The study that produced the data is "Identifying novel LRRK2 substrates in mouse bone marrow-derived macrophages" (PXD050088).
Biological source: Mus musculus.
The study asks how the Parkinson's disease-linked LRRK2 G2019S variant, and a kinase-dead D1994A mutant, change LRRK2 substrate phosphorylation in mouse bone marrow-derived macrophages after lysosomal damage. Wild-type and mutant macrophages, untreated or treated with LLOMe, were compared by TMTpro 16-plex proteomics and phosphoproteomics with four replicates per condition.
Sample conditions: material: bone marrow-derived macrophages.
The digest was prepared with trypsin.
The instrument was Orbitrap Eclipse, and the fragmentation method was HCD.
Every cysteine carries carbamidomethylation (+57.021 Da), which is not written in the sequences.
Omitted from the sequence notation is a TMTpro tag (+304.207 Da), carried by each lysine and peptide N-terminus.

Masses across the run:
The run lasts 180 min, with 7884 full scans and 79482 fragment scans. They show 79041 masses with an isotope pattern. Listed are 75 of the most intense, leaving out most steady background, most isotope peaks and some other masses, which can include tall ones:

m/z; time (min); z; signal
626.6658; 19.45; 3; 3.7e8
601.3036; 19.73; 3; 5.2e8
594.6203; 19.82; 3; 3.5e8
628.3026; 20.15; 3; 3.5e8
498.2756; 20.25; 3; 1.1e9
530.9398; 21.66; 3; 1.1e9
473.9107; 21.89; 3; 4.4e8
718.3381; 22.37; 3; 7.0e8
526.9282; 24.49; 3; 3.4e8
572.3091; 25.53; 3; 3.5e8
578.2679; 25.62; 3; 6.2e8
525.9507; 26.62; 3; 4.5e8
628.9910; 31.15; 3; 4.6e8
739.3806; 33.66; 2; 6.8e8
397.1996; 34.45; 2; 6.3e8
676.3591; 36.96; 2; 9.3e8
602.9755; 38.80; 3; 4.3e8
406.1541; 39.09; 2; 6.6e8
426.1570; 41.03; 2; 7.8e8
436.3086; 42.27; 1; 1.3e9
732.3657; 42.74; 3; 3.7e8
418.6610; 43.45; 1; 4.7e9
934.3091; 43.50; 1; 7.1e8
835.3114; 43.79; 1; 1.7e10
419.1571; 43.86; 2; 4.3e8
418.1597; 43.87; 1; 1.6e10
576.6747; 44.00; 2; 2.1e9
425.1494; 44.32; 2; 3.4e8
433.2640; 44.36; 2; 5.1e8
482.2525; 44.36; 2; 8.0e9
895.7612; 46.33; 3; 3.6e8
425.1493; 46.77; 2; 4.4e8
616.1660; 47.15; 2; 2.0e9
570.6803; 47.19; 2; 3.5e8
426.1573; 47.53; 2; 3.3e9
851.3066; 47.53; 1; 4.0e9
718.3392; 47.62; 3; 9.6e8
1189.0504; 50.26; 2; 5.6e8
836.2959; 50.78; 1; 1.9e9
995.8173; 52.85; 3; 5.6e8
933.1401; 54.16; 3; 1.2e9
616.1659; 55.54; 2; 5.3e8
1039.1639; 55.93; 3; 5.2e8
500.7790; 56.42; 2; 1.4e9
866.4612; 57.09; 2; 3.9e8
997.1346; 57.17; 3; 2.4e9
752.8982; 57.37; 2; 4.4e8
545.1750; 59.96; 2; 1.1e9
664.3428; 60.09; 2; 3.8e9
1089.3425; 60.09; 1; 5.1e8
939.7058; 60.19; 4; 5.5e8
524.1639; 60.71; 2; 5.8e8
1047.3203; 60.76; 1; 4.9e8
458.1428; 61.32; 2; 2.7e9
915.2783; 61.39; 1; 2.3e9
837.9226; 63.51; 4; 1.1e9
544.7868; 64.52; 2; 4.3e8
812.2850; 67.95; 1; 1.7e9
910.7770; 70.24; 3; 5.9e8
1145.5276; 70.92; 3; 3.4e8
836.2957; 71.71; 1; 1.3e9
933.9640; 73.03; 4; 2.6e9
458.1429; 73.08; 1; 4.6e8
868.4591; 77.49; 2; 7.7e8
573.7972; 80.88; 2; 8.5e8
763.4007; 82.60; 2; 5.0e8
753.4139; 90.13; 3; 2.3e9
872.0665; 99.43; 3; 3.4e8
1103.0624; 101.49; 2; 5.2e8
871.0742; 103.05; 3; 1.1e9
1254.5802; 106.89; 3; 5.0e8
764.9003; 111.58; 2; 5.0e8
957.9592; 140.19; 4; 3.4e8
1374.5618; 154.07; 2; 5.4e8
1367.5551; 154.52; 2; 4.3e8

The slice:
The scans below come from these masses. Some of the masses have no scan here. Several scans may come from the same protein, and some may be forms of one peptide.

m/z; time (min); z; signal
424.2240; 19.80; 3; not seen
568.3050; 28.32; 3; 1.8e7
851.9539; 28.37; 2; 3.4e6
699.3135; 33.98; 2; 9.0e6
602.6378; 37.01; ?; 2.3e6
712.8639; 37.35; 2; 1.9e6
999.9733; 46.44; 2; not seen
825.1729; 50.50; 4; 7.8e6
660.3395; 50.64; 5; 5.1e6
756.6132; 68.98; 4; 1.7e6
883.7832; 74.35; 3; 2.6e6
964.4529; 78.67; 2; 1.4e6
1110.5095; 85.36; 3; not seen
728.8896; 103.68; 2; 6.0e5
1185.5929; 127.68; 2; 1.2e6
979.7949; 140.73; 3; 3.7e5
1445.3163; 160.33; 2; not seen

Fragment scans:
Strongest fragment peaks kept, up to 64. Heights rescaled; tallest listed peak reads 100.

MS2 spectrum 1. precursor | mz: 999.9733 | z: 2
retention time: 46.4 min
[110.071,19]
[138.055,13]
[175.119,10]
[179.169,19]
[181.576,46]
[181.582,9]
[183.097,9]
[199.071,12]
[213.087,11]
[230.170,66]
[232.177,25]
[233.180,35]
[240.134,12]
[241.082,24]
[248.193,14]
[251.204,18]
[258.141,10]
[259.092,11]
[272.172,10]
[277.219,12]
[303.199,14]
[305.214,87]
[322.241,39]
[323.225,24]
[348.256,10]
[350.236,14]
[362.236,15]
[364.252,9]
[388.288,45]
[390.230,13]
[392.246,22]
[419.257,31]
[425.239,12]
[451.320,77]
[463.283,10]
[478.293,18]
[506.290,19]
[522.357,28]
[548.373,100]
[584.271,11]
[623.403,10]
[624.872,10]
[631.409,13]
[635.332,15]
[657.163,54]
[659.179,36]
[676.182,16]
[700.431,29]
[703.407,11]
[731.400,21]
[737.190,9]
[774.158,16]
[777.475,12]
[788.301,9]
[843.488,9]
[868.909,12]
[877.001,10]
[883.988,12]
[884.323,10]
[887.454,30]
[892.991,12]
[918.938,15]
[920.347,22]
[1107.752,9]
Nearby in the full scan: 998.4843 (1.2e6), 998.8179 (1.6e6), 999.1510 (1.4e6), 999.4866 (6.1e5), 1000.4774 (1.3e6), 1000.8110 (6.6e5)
Assignments: 305.21 intact tag, 419.26 b1, 451.32 y1, 478.29 a2, 506.29 b2, 548.37 y2, 631.41 y3-H3PO4, 703.41 a4, 731.40 b4, 887.45 b6-H3PO4
Best candidate: NSPQSS[Phospho]PTST[Phospho]PK
Assignment confidence: 0.25
Also possible: NSPQS[Phospho]SPTST[Phospho]PK [0.15]
The doubt is over which residue is modified.
Protein: Influenza virus NS1A-binding protein homolog (Ivns1abp, Q920Q8), if the peptide is right

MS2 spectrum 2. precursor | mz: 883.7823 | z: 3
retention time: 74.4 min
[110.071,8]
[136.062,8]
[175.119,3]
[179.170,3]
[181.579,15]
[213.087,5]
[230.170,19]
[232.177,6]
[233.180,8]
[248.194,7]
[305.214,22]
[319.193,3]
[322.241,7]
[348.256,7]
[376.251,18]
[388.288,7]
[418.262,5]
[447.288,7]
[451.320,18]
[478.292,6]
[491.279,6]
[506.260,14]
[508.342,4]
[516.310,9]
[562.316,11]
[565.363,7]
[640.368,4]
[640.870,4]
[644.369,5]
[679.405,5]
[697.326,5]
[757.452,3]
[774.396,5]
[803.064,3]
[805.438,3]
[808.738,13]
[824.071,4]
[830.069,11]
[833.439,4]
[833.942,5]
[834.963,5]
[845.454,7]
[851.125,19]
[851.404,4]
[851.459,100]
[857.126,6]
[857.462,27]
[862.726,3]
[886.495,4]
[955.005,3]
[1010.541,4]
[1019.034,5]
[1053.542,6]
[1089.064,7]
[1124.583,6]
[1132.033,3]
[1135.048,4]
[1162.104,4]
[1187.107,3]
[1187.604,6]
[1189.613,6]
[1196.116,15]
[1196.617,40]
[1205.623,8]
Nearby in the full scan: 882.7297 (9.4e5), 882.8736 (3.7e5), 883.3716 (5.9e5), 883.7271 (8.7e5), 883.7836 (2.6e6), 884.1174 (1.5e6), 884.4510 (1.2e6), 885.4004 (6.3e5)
Assignments: 305.21 intact tag, 348.26 a1, 376.25 b1, 447.29 b2, 451.32 y1, 508.34 y2, 516.31 b3-H3PO4, 565.36 y3, 640.37 y9^2, 640.87 y9^2 13C, 644.37 b4-H3PO4, 679.41 y4, 757.45 b5-H3PO4, 833.44 y13^2, 833.94 y13^2 13C, 851.13 prec-H3PO4^3, 886.50 b6-H3PO4, 1010.54 y7
Best candidate: AAS[Phospho]QLEAGEELRTTENGGK
Assignment confidence: 0.99
Protein: Lymphoid-restricted membrane protein (Irag2, Q3TVR1)

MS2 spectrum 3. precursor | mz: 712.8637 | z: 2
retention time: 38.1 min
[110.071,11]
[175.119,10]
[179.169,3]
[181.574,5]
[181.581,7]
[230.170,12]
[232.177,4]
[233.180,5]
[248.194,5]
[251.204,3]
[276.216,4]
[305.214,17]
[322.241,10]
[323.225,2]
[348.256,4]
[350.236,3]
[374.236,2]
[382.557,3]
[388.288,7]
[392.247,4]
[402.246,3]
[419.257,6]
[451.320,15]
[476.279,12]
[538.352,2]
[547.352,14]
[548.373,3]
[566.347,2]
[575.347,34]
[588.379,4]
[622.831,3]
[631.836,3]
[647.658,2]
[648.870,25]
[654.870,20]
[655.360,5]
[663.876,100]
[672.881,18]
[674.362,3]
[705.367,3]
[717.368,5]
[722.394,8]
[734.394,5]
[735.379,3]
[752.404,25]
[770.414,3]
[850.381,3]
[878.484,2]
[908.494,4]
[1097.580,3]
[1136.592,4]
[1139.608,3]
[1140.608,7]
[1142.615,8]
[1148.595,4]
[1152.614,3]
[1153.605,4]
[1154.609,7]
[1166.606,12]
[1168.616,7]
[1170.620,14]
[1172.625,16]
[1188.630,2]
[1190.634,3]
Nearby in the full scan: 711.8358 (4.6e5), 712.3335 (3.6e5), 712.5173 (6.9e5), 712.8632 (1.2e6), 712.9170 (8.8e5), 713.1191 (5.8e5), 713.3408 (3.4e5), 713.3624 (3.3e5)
Assignments: 175.12 y1, 305.21 intact tag, 402.25 y3, 419.26 b1, 476.28 b2, 547.35 a3, 575.35 b3, 663.88 prec-H3PO4^2, 752.40 y7-H3PO4, 850.38 y7, 908.49 y9-H3PO4
Best candidate: NGVPPSS[Phospho]QVR
Assignment confidence: 0.55
Also possible: NGVPPS[Phospho]SQVR [0.45]
The doubt is over which residue is modified.
Protein: Myosin IF (Myo1f, Q8CG29)

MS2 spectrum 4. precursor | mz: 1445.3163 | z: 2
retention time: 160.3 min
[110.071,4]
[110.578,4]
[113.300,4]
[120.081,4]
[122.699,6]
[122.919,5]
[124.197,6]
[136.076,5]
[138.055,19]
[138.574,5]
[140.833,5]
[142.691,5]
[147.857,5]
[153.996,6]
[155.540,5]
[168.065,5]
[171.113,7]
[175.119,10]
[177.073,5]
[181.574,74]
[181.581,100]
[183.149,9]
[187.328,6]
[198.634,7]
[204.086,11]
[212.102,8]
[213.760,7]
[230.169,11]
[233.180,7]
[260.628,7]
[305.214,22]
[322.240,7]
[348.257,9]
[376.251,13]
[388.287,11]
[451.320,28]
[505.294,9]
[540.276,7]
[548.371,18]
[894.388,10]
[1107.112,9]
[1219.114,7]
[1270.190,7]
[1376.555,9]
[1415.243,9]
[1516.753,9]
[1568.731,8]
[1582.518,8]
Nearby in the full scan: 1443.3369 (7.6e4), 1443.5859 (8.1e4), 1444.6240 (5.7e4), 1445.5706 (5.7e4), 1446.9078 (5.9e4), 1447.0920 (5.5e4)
Assignments: none made
Best candidate: unassigned

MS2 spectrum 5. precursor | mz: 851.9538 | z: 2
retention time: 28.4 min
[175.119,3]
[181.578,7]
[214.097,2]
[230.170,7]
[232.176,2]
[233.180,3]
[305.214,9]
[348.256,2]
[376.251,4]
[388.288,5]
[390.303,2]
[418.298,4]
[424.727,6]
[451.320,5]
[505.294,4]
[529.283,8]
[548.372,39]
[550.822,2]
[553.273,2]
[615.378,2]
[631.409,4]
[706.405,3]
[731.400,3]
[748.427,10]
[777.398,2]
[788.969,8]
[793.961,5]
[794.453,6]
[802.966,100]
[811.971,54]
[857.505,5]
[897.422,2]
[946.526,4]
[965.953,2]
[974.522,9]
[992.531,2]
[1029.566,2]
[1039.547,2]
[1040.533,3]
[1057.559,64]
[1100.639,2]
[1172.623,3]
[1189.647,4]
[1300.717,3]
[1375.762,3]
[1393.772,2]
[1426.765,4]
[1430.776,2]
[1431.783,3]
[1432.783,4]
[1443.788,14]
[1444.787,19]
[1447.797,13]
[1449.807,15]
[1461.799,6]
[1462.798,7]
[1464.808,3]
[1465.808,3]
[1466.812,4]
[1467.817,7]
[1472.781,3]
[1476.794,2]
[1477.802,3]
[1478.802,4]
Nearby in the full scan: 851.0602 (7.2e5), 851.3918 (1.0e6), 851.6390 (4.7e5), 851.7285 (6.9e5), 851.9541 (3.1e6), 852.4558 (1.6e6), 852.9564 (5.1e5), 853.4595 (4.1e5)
Assignments: 305.21 intact tag, 348.26 a1, 376.25 b1, 451.32 y1, 505.29 b2, 529.28 b7-H3PO4^2, 548.37 y2, 550.82 y7-H3PO4^2, 631.41 y3-H3PO4, 731.40 b4-NH3, 748.43 b4, 802.97 prec-H3PO4^2, 857.51 y5-H3PO4, 946.53 a6, 974.52 b6, 1057.56 b7-H3PO4, 1100.64 y7-H3PO4
Best candidate: AESRPET[Phospho]PK
Assignment confidence: 0.99
Protein: Nipped-B-like protein (Nipbl, Q6KCD5)

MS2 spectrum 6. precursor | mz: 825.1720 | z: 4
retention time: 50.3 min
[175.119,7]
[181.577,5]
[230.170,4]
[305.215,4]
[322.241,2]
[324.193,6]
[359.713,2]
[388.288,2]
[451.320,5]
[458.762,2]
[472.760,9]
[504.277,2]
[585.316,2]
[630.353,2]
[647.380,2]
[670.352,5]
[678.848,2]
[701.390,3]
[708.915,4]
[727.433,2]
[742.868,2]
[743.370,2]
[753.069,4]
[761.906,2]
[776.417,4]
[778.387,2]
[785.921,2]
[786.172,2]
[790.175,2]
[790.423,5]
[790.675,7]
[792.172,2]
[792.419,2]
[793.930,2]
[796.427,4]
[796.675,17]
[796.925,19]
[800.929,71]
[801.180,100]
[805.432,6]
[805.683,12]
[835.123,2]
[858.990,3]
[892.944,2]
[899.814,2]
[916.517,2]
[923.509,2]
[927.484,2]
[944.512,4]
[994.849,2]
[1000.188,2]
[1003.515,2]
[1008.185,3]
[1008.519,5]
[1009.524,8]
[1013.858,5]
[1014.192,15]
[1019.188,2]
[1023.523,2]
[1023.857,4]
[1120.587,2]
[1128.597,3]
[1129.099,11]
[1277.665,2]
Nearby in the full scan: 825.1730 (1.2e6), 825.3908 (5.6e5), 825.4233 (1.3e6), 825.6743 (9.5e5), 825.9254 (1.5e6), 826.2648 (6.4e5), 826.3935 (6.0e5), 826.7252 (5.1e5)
Assignments: 175.12 y1, 305.22 intact tag, 324.19 b3^2, 359.71 b4^2, 472.76 b6^2, 504.28 y4, 585.32 b8^2, 630.35 b3-NH3, 647.38 b3, 670.35 y6-H3PO4, 701.39 b4-NH3, 708.92 y10-H3PO4^2, 742.87 b11^2, 743.37 b11^2 13C, 778.39 b12^2, 916.52 a6, 927.48 b6-NH3, 944.51 b6, 1128.60 y18-H3PO4^2
Best candidate: ARDAPEPQGEEAVEGTRKPS[Phospho]LSER
Assignment confidence: 0.75
Also possible: ARDAPEPQGEEAVEGT[Phospho]RKPSLSER [0.10]; ARDAPEPQGEEAVEGTRKPSLS[Phospho]ER [0.05]
The doubt is over which residue is modified.
Protein: Lymphoid-restricted membrane protein (Irag2, Q3TVR1)

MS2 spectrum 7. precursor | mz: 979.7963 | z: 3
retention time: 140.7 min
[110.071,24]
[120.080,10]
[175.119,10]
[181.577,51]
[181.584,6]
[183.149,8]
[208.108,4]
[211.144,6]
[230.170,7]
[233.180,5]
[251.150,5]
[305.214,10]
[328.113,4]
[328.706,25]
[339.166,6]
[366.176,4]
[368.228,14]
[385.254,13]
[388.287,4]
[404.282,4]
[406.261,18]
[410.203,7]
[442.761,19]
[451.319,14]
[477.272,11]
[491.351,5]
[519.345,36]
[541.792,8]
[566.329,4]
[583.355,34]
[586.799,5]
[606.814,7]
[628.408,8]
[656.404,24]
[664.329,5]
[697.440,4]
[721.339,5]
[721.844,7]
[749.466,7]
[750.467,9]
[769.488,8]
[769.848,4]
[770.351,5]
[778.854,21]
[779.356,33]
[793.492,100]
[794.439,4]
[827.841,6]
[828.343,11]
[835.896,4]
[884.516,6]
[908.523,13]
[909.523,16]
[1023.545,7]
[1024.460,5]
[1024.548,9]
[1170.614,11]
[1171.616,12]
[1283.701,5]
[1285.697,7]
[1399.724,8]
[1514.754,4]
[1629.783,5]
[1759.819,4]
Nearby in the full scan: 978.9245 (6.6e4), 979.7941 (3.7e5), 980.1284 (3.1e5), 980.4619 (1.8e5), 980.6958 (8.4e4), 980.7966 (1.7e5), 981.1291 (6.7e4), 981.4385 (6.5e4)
Assignments: 110.07 immonium H, 120.08 immonium F, 175.12 y1, 183.15 int PL-CO, 211.14 int PL, 251.15 int IH, 305.21 intact tag, 328.11 int DDP, 328.71 b3^2, 366.18 int HLD, 368.23 y3-NH3, 385.25 y3, 406.26 b1, 442.76 b5^2, 477.27 b6-H3PO4^2, 491.35 a2, 519.35 b2, 541.79 b7-H3PO4^2, 566.33 y5-NH3, 583.36 y5, 628.41 a3, 656.40 b3, 721.34 b10-H3PO4^2, 721.84 b10-H3PO4^2 13C, 769.49 b4, 778.85 b11-H3PO4^2, 779.36 b11-H3PO4^2 13C, 793.49 y7, 827.84 b11^2, 828.34 b11^2 13C, 884.52 b5, 908.52 y8, 1023.55 y9, 1024.55 y9 13C, 1170.61 y10, 1171.62 y10 13C, 1283.70 y11
Best candidate: TIHLDS[Phospho]EEDDDLFDDPLPTPLR
Assignment confidence: 0.99
Protein: Protein artemis (Dclre1c, Q8K4J0)

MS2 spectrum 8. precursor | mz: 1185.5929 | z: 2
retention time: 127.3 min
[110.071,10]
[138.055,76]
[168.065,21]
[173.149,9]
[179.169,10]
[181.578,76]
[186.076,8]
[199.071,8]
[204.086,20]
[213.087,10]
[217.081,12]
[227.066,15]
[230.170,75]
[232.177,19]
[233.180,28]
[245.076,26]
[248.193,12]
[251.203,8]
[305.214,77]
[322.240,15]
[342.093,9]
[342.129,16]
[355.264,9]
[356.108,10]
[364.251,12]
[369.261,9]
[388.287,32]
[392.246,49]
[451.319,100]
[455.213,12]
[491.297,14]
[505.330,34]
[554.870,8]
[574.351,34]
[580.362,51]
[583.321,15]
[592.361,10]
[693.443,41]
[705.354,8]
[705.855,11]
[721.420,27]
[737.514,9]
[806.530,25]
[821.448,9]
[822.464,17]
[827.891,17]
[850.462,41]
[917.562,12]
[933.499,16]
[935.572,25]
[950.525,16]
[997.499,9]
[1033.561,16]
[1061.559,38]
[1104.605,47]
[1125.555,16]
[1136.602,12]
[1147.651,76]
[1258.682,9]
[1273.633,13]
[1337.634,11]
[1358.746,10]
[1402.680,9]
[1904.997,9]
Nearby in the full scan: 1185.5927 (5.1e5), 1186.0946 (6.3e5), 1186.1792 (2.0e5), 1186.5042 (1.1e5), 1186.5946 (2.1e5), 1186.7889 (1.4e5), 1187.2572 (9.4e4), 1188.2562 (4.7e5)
Assignments: 305.21 intact tag, 342.13 int PDE, 364.25 a1, 392.25 b1, 451.32 y1, 455.21 int PDEL, 505.33 b2, 574.35 b3-H3PO4, 580.36 y2, 693.44 y3, 721.42 b4-H3PO4, 806.53 y4, 850.46 b5-H3PO4, 917.56 y5-H2O, 935.57 y5, 997.50 b6-H3PO4, 1125.56 b7-H3PO4, 1136.60 prec-H3PO4^2, 1147.65 y7, 1258.68 y8-NH3, 1337.63 b9-H3PO4, 1358.75 y9-CH4SO
Best candidate: SLS[Phospho]FEM[Oxidation]QPDELLEK
Assignment confidence: 0.99
Protein: Influenza virus NS1A-binding protein homolog (Ivns1abp, Q920Q8)

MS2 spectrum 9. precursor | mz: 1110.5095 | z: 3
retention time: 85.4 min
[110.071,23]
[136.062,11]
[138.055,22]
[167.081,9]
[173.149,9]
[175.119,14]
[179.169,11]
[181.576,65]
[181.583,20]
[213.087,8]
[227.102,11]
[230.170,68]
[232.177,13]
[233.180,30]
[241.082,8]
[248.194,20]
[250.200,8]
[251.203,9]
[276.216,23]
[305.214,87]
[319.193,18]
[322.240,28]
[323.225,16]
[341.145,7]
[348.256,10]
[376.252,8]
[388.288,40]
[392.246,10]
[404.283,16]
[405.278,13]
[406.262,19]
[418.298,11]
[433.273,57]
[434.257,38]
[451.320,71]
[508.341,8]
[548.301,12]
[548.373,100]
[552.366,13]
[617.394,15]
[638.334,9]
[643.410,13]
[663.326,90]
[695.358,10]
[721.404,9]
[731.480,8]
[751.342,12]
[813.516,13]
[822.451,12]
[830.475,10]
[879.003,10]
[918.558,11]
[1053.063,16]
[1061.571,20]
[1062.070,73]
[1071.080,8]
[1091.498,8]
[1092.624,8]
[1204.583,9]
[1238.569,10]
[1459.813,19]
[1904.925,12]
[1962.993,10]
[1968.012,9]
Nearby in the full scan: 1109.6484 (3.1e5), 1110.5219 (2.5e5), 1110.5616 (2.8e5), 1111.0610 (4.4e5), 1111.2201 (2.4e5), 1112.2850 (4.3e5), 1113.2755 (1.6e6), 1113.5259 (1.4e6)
Assignments: none made
Best candidate: no reliable match

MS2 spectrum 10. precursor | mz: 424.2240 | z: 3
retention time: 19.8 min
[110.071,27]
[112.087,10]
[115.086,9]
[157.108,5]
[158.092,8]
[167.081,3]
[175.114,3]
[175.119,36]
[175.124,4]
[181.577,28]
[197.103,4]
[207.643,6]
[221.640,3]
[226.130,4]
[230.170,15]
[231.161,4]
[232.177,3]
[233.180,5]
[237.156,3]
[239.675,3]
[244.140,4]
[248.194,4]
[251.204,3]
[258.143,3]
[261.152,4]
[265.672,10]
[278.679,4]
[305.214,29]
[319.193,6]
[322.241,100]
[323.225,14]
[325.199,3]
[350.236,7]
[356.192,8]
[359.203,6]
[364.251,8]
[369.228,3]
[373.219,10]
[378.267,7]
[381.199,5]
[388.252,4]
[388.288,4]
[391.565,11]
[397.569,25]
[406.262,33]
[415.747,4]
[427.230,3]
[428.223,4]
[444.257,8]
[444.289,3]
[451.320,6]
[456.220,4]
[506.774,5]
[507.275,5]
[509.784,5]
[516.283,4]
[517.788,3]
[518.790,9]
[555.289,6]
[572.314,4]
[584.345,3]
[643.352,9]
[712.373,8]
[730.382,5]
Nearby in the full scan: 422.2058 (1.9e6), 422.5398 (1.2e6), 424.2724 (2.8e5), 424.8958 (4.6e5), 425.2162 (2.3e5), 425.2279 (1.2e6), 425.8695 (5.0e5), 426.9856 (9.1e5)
Assignments: 112.09 immonium R-NH3, 157.11 y1-H2O, 158.09 y1-NH3, 175.12 y1, 231.16 b1^2, 265.67 b2-H3PO4^2, 305.21 intact tag, 356.19 y3-NH3, 373.22 y3, 391.57 prec-H3PO4^3, 427.23 y4-NH3, 444.26 y4, 555.29 y5-NH3, 572.31 y5, 643.35 y6, 712.37 y7-H3PO4
Best candidate: RS[Phospho]AQAPTR
Assignment confidence: 0.98
Protein: Myosin IF (Myo1f, Q8CG29)

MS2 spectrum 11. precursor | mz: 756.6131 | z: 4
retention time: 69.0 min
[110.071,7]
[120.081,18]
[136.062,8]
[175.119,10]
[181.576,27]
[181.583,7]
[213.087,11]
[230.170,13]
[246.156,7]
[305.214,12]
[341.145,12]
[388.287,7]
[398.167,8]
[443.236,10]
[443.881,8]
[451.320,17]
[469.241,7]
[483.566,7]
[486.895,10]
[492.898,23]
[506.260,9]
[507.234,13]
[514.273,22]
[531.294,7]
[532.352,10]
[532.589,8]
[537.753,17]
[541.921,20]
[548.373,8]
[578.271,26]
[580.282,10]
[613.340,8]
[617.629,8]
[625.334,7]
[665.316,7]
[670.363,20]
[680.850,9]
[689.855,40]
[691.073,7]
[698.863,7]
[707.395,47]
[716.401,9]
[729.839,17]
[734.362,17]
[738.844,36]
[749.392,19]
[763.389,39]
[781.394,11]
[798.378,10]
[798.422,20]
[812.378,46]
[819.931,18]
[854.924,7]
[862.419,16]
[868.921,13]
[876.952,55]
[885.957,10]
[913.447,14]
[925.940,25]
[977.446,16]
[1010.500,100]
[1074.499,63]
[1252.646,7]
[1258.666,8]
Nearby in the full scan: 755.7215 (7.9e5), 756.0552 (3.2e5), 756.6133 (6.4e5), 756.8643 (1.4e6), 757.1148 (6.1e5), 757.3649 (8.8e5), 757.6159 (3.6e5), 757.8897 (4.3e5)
Assignments: 110.07 immonium H, 120.08 immonium F, 175.12 y1, 213.09 int PD, 305.21 intact tag, 341.15 int PDQ, 398.17 int PDQG, 443.24 y4-CH4SO, 492.90 b10^3, 507.23 y4, 514.27 y5-CH4SO, 531.29 b7-H3PO4^2, 532.35 b2, 537.75 y10^2, 541.92 b11^3, 578.27 y5, 580.28 b7^2, 613.34 y6-CH4SO, 617.63 b13^3, 625.33 b9-H3PO4^2, 665.32 b9-H2O^2, 670.36 y7-CH4SO, 689.86 b10-H3PO4^2, 729.84 b10-H2O^2, 734.36 y7, 738.84 b10^2, 763.39 b11-H3PO4^2, 798.42 y8-CH4SO, 812.38 b11^2, 819.93 b12-H3PO4^2, 862.42 y8, 868.92 b12^2, 876.95 b13-H3PO4^2, 913.45 y9-CH4SO, 925.94 b13^2, 977.45 y9, 1010.50 y10-CH4SO, 1074.50 y10
Best candidate: ARPPS[Phospho]EHSTEFLNVPDQGVAGM[Oxidation]QR
Assignment confidence: 0.98
Protein: Myosin IF (Myo1f, Q8CG29)

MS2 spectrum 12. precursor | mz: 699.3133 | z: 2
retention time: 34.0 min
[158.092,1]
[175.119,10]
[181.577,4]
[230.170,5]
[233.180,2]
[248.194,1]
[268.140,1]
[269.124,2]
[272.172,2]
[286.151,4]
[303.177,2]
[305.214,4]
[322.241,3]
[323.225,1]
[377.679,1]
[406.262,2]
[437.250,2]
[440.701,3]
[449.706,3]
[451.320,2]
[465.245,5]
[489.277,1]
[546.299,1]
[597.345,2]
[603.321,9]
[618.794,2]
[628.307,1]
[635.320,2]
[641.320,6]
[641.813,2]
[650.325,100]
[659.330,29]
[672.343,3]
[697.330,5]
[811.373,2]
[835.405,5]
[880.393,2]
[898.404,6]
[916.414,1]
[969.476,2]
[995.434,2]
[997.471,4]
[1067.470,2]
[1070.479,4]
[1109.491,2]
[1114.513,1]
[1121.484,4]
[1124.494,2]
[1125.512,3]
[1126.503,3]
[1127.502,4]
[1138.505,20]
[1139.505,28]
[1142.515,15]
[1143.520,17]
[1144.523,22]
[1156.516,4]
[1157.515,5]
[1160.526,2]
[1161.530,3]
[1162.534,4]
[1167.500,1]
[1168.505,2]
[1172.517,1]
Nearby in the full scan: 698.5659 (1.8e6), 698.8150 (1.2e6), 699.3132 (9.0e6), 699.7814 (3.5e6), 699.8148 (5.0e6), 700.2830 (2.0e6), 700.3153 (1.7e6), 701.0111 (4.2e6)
Assignments: 158.09 y1-NH3, 175.12 y1, 286.15 y2-NH3, 303.18 y2, 305.21 intact tag, 437.25 a1, 465.25 b1, 489.28 y4, 546.30 y5, 603.32 y6, 628.31 b2, 650.33 prec-H3PO4^2, 672.34 y7-H3PO4, 697.33 b3-H3PO4, 811.37 b5-H3PO4, 835.41 y8-H3PO4, 898.40 b6-H3PO4, 997.47 b7-H3PO4
Best candidate: CYS[Phospho]GGSVQR
Assignment confidence: 0.99
Protein: Protein FAM53B (Fam53b, Q8BGR5)

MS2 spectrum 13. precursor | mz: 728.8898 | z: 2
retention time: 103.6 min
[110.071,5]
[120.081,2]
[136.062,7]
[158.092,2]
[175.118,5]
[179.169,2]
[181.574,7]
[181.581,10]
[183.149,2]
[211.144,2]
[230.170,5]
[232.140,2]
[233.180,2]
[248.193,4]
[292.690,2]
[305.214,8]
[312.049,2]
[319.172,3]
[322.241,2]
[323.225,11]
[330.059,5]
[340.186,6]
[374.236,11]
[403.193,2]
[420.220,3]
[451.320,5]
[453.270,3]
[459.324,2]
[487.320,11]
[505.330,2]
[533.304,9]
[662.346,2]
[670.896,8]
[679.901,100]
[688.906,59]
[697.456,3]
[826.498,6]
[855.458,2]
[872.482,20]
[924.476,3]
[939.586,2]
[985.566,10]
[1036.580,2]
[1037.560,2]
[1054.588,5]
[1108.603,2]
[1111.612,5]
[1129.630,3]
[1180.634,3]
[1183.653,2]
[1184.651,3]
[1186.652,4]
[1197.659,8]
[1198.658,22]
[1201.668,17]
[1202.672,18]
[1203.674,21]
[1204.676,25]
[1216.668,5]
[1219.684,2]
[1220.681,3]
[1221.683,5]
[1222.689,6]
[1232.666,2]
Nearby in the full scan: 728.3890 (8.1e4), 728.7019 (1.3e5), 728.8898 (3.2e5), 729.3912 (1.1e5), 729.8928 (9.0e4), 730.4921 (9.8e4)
Assignments: 158.09 y1-NH3, 175.12 y1, 232.14 y2, 305.21 intact tag, 319.17 y3, 340.19 int PLE, 403.19 y4-NH3, 420.22 y4, 453.27 int LPLE, 487.32 b2-H3PO4, 533.30 y5, 662.35 y6, 679.90 prec-H3PO4^2, 697.46 b4-H3PO4, 826.50 b5-H3PO4, 855.46 y8-NH3, 872.48 y8, 924.48 b5, 939.59 b6-H3PO4, 985.57 y9, 1037.56 b6
Best candidate: S[Phospho]LPLEITSGR
Assignment confidence: 0.99
Protein: Myosin IF (Myo1f, Q8CG29)

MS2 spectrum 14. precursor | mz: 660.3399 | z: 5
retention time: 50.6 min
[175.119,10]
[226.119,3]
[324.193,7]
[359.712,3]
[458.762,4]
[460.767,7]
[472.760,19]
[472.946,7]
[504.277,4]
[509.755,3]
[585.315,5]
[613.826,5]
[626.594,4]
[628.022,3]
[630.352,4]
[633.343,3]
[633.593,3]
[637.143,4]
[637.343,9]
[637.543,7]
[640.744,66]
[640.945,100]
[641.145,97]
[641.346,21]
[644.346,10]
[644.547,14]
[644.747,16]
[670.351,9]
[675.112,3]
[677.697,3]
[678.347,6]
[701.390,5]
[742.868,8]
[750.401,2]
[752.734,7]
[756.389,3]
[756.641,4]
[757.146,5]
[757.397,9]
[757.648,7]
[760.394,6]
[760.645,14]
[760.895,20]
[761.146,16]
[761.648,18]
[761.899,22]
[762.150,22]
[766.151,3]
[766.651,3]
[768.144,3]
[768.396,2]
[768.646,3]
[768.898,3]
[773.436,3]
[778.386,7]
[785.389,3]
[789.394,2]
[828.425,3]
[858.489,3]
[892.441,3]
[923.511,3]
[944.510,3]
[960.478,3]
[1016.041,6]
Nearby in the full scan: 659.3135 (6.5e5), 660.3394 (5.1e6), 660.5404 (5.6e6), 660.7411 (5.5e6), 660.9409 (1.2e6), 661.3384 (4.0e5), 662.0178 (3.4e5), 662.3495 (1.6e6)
Assignments: 175.12 y1, 324.19 b3^2, 359.71 b4^2, 472.76 b6^2, 504.28 y4, 585.32 b8^2, 613.83 b9^2, 630.35 b3-NH3, 640.74 prec-H3PO4^5, 640.95 prec-H3PO4^5 13C, 641.15 prec-H3PO4^5 13C2, 641.35 prec-H3PO4^5 13C3, 670.35 y6-H3PO4, 678.35 b10^2, 701.39 b4-NH3, 742.87 b11^2, 773.44 y11-H3PO4^2, 778.39 b12^2, 785.39 y18^3, 858.49 y13-H3PO4^2, 892.44 b14^2, 944.51 b6, 1016.04 y16-H3PO4^2
Best candidate: ARDAPEPQGEEAVEGTRKPS[Phospho]LSER
Assignment confidence: 0.80
Also possible: ARDAPEPQGEEAVEGTRKPSLS[Phospho]ER [0.10]; ARDAPEPQGEEAVEGT[Phospho]RKPSLSER [0.10]
The doubt is over which residue is modified.
Protein: Lymphoid-restricted membrane protein (Irag2, Q3TVR1)

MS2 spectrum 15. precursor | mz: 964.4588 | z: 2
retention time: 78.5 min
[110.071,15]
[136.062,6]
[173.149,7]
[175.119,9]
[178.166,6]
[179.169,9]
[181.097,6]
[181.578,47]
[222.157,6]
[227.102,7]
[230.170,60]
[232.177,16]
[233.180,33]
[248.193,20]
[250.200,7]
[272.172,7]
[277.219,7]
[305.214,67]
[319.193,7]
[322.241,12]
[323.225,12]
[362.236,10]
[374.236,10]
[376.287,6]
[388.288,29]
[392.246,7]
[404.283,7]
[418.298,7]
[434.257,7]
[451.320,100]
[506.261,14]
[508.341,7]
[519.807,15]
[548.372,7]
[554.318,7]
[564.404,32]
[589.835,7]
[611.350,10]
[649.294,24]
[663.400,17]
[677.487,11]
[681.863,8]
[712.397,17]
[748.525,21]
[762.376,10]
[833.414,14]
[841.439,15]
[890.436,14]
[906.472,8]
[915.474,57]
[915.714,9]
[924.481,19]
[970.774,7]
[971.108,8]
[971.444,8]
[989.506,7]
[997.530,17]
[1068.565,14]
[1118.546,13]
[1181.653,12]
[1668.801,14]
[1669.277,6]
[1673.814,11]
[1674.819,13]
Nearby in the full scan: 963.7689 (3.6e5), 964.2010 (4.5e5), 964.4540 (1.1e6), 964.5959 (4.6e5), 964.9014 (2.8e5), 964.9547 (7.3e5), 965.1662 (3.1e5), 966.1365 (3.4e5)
Assignments: 305.21 intact tag, 451.32 y1, 611.35 y2, 649.29 b3-H3PO4, 712.40 y3, 762.38 b4-H3PO4, 833.41 b5-H3PO4, 841.44 y4, 890.44 b6-H3PO4, 915.47 prec-H3PO4^2, 989.51 b7-H3PO4, 997.53 y6, 1068.57 y7, 1118.55 b8-H3PO4, 1181.65 y8
Best candidate: S[Phospho]CDLAGVETCK
Assignment confidence: 0.99
Protein: Leucine carboxyl methyltransferase 1 (Lcmt1, A2RTH5)

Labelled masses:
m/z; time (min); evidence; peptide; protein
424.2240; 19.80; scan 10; RS[Phospho]AQAPTR; Myo1f
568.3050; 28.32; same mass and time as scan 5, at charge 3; AESRPET[Phospho]PK; Nipbl
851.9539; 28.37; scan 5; AESRPET[Phospho]PK; Nipbl
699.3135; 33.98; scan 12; CYS[Phospho]GGSVQR; Fam53b
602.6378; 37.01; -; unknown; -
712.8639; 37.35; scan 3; NGVPPSS[Phospho]QVR (site uncertain); Myo1f
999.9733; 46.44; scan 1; NSPQSS[Phospho]PTST[Phospho]PK (only a guess); Ivns1abp, if the peptide is right
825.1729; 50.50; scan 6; ARDAPEPQGEEAVEGTRKPS[Phospho]LSER (site uncertain); Irag2
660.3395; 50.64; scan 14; ARDAPEPQGEEAVEGTRKPS[Phospho]LSER (site uncertain); Irag2
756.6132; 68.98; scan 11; ARPPS[Phospho]EHSTEFLNVPDQGVAGM[Oxidation]QR; Myo1f
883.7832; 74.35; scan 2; AAS[Phospho]QLEAGEELRTTENGGK; Irag2
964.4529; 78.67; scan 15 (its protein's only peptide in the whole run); S[Phospho]CDLAGVETCK; Lcmt1 (rests on one peptide)
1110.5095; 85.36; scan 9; unknown; -
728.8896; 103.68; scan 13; S[Phospho]LPLEITSGR; Myo1f
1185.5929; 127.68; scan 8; SLS[Phospho]FEM[Oxidation]QPDELLEK; Ivns1abp
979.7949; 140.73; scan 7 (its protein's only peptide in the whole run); TIHLDS[Phospho]EEDDDLFDDPLPTPLR; Dclre1c (rests on one peptide)
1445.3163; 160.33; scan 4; unknown; -

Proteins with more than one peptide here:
- Scans 2, 6 and 14: 2 peptides of Lymphoid-restricted membrane protein (Irag2, Q3TVR1). These scans cover residues 141-159 and 424-447 of its 539 residues.
- Scans 3, 10, 11 and 13: 4 peptides of Myosin IF (Myo1f, Q8CG29). These scans cover residues 937-944, 956-975 and 997-1020 of its 1098 residues.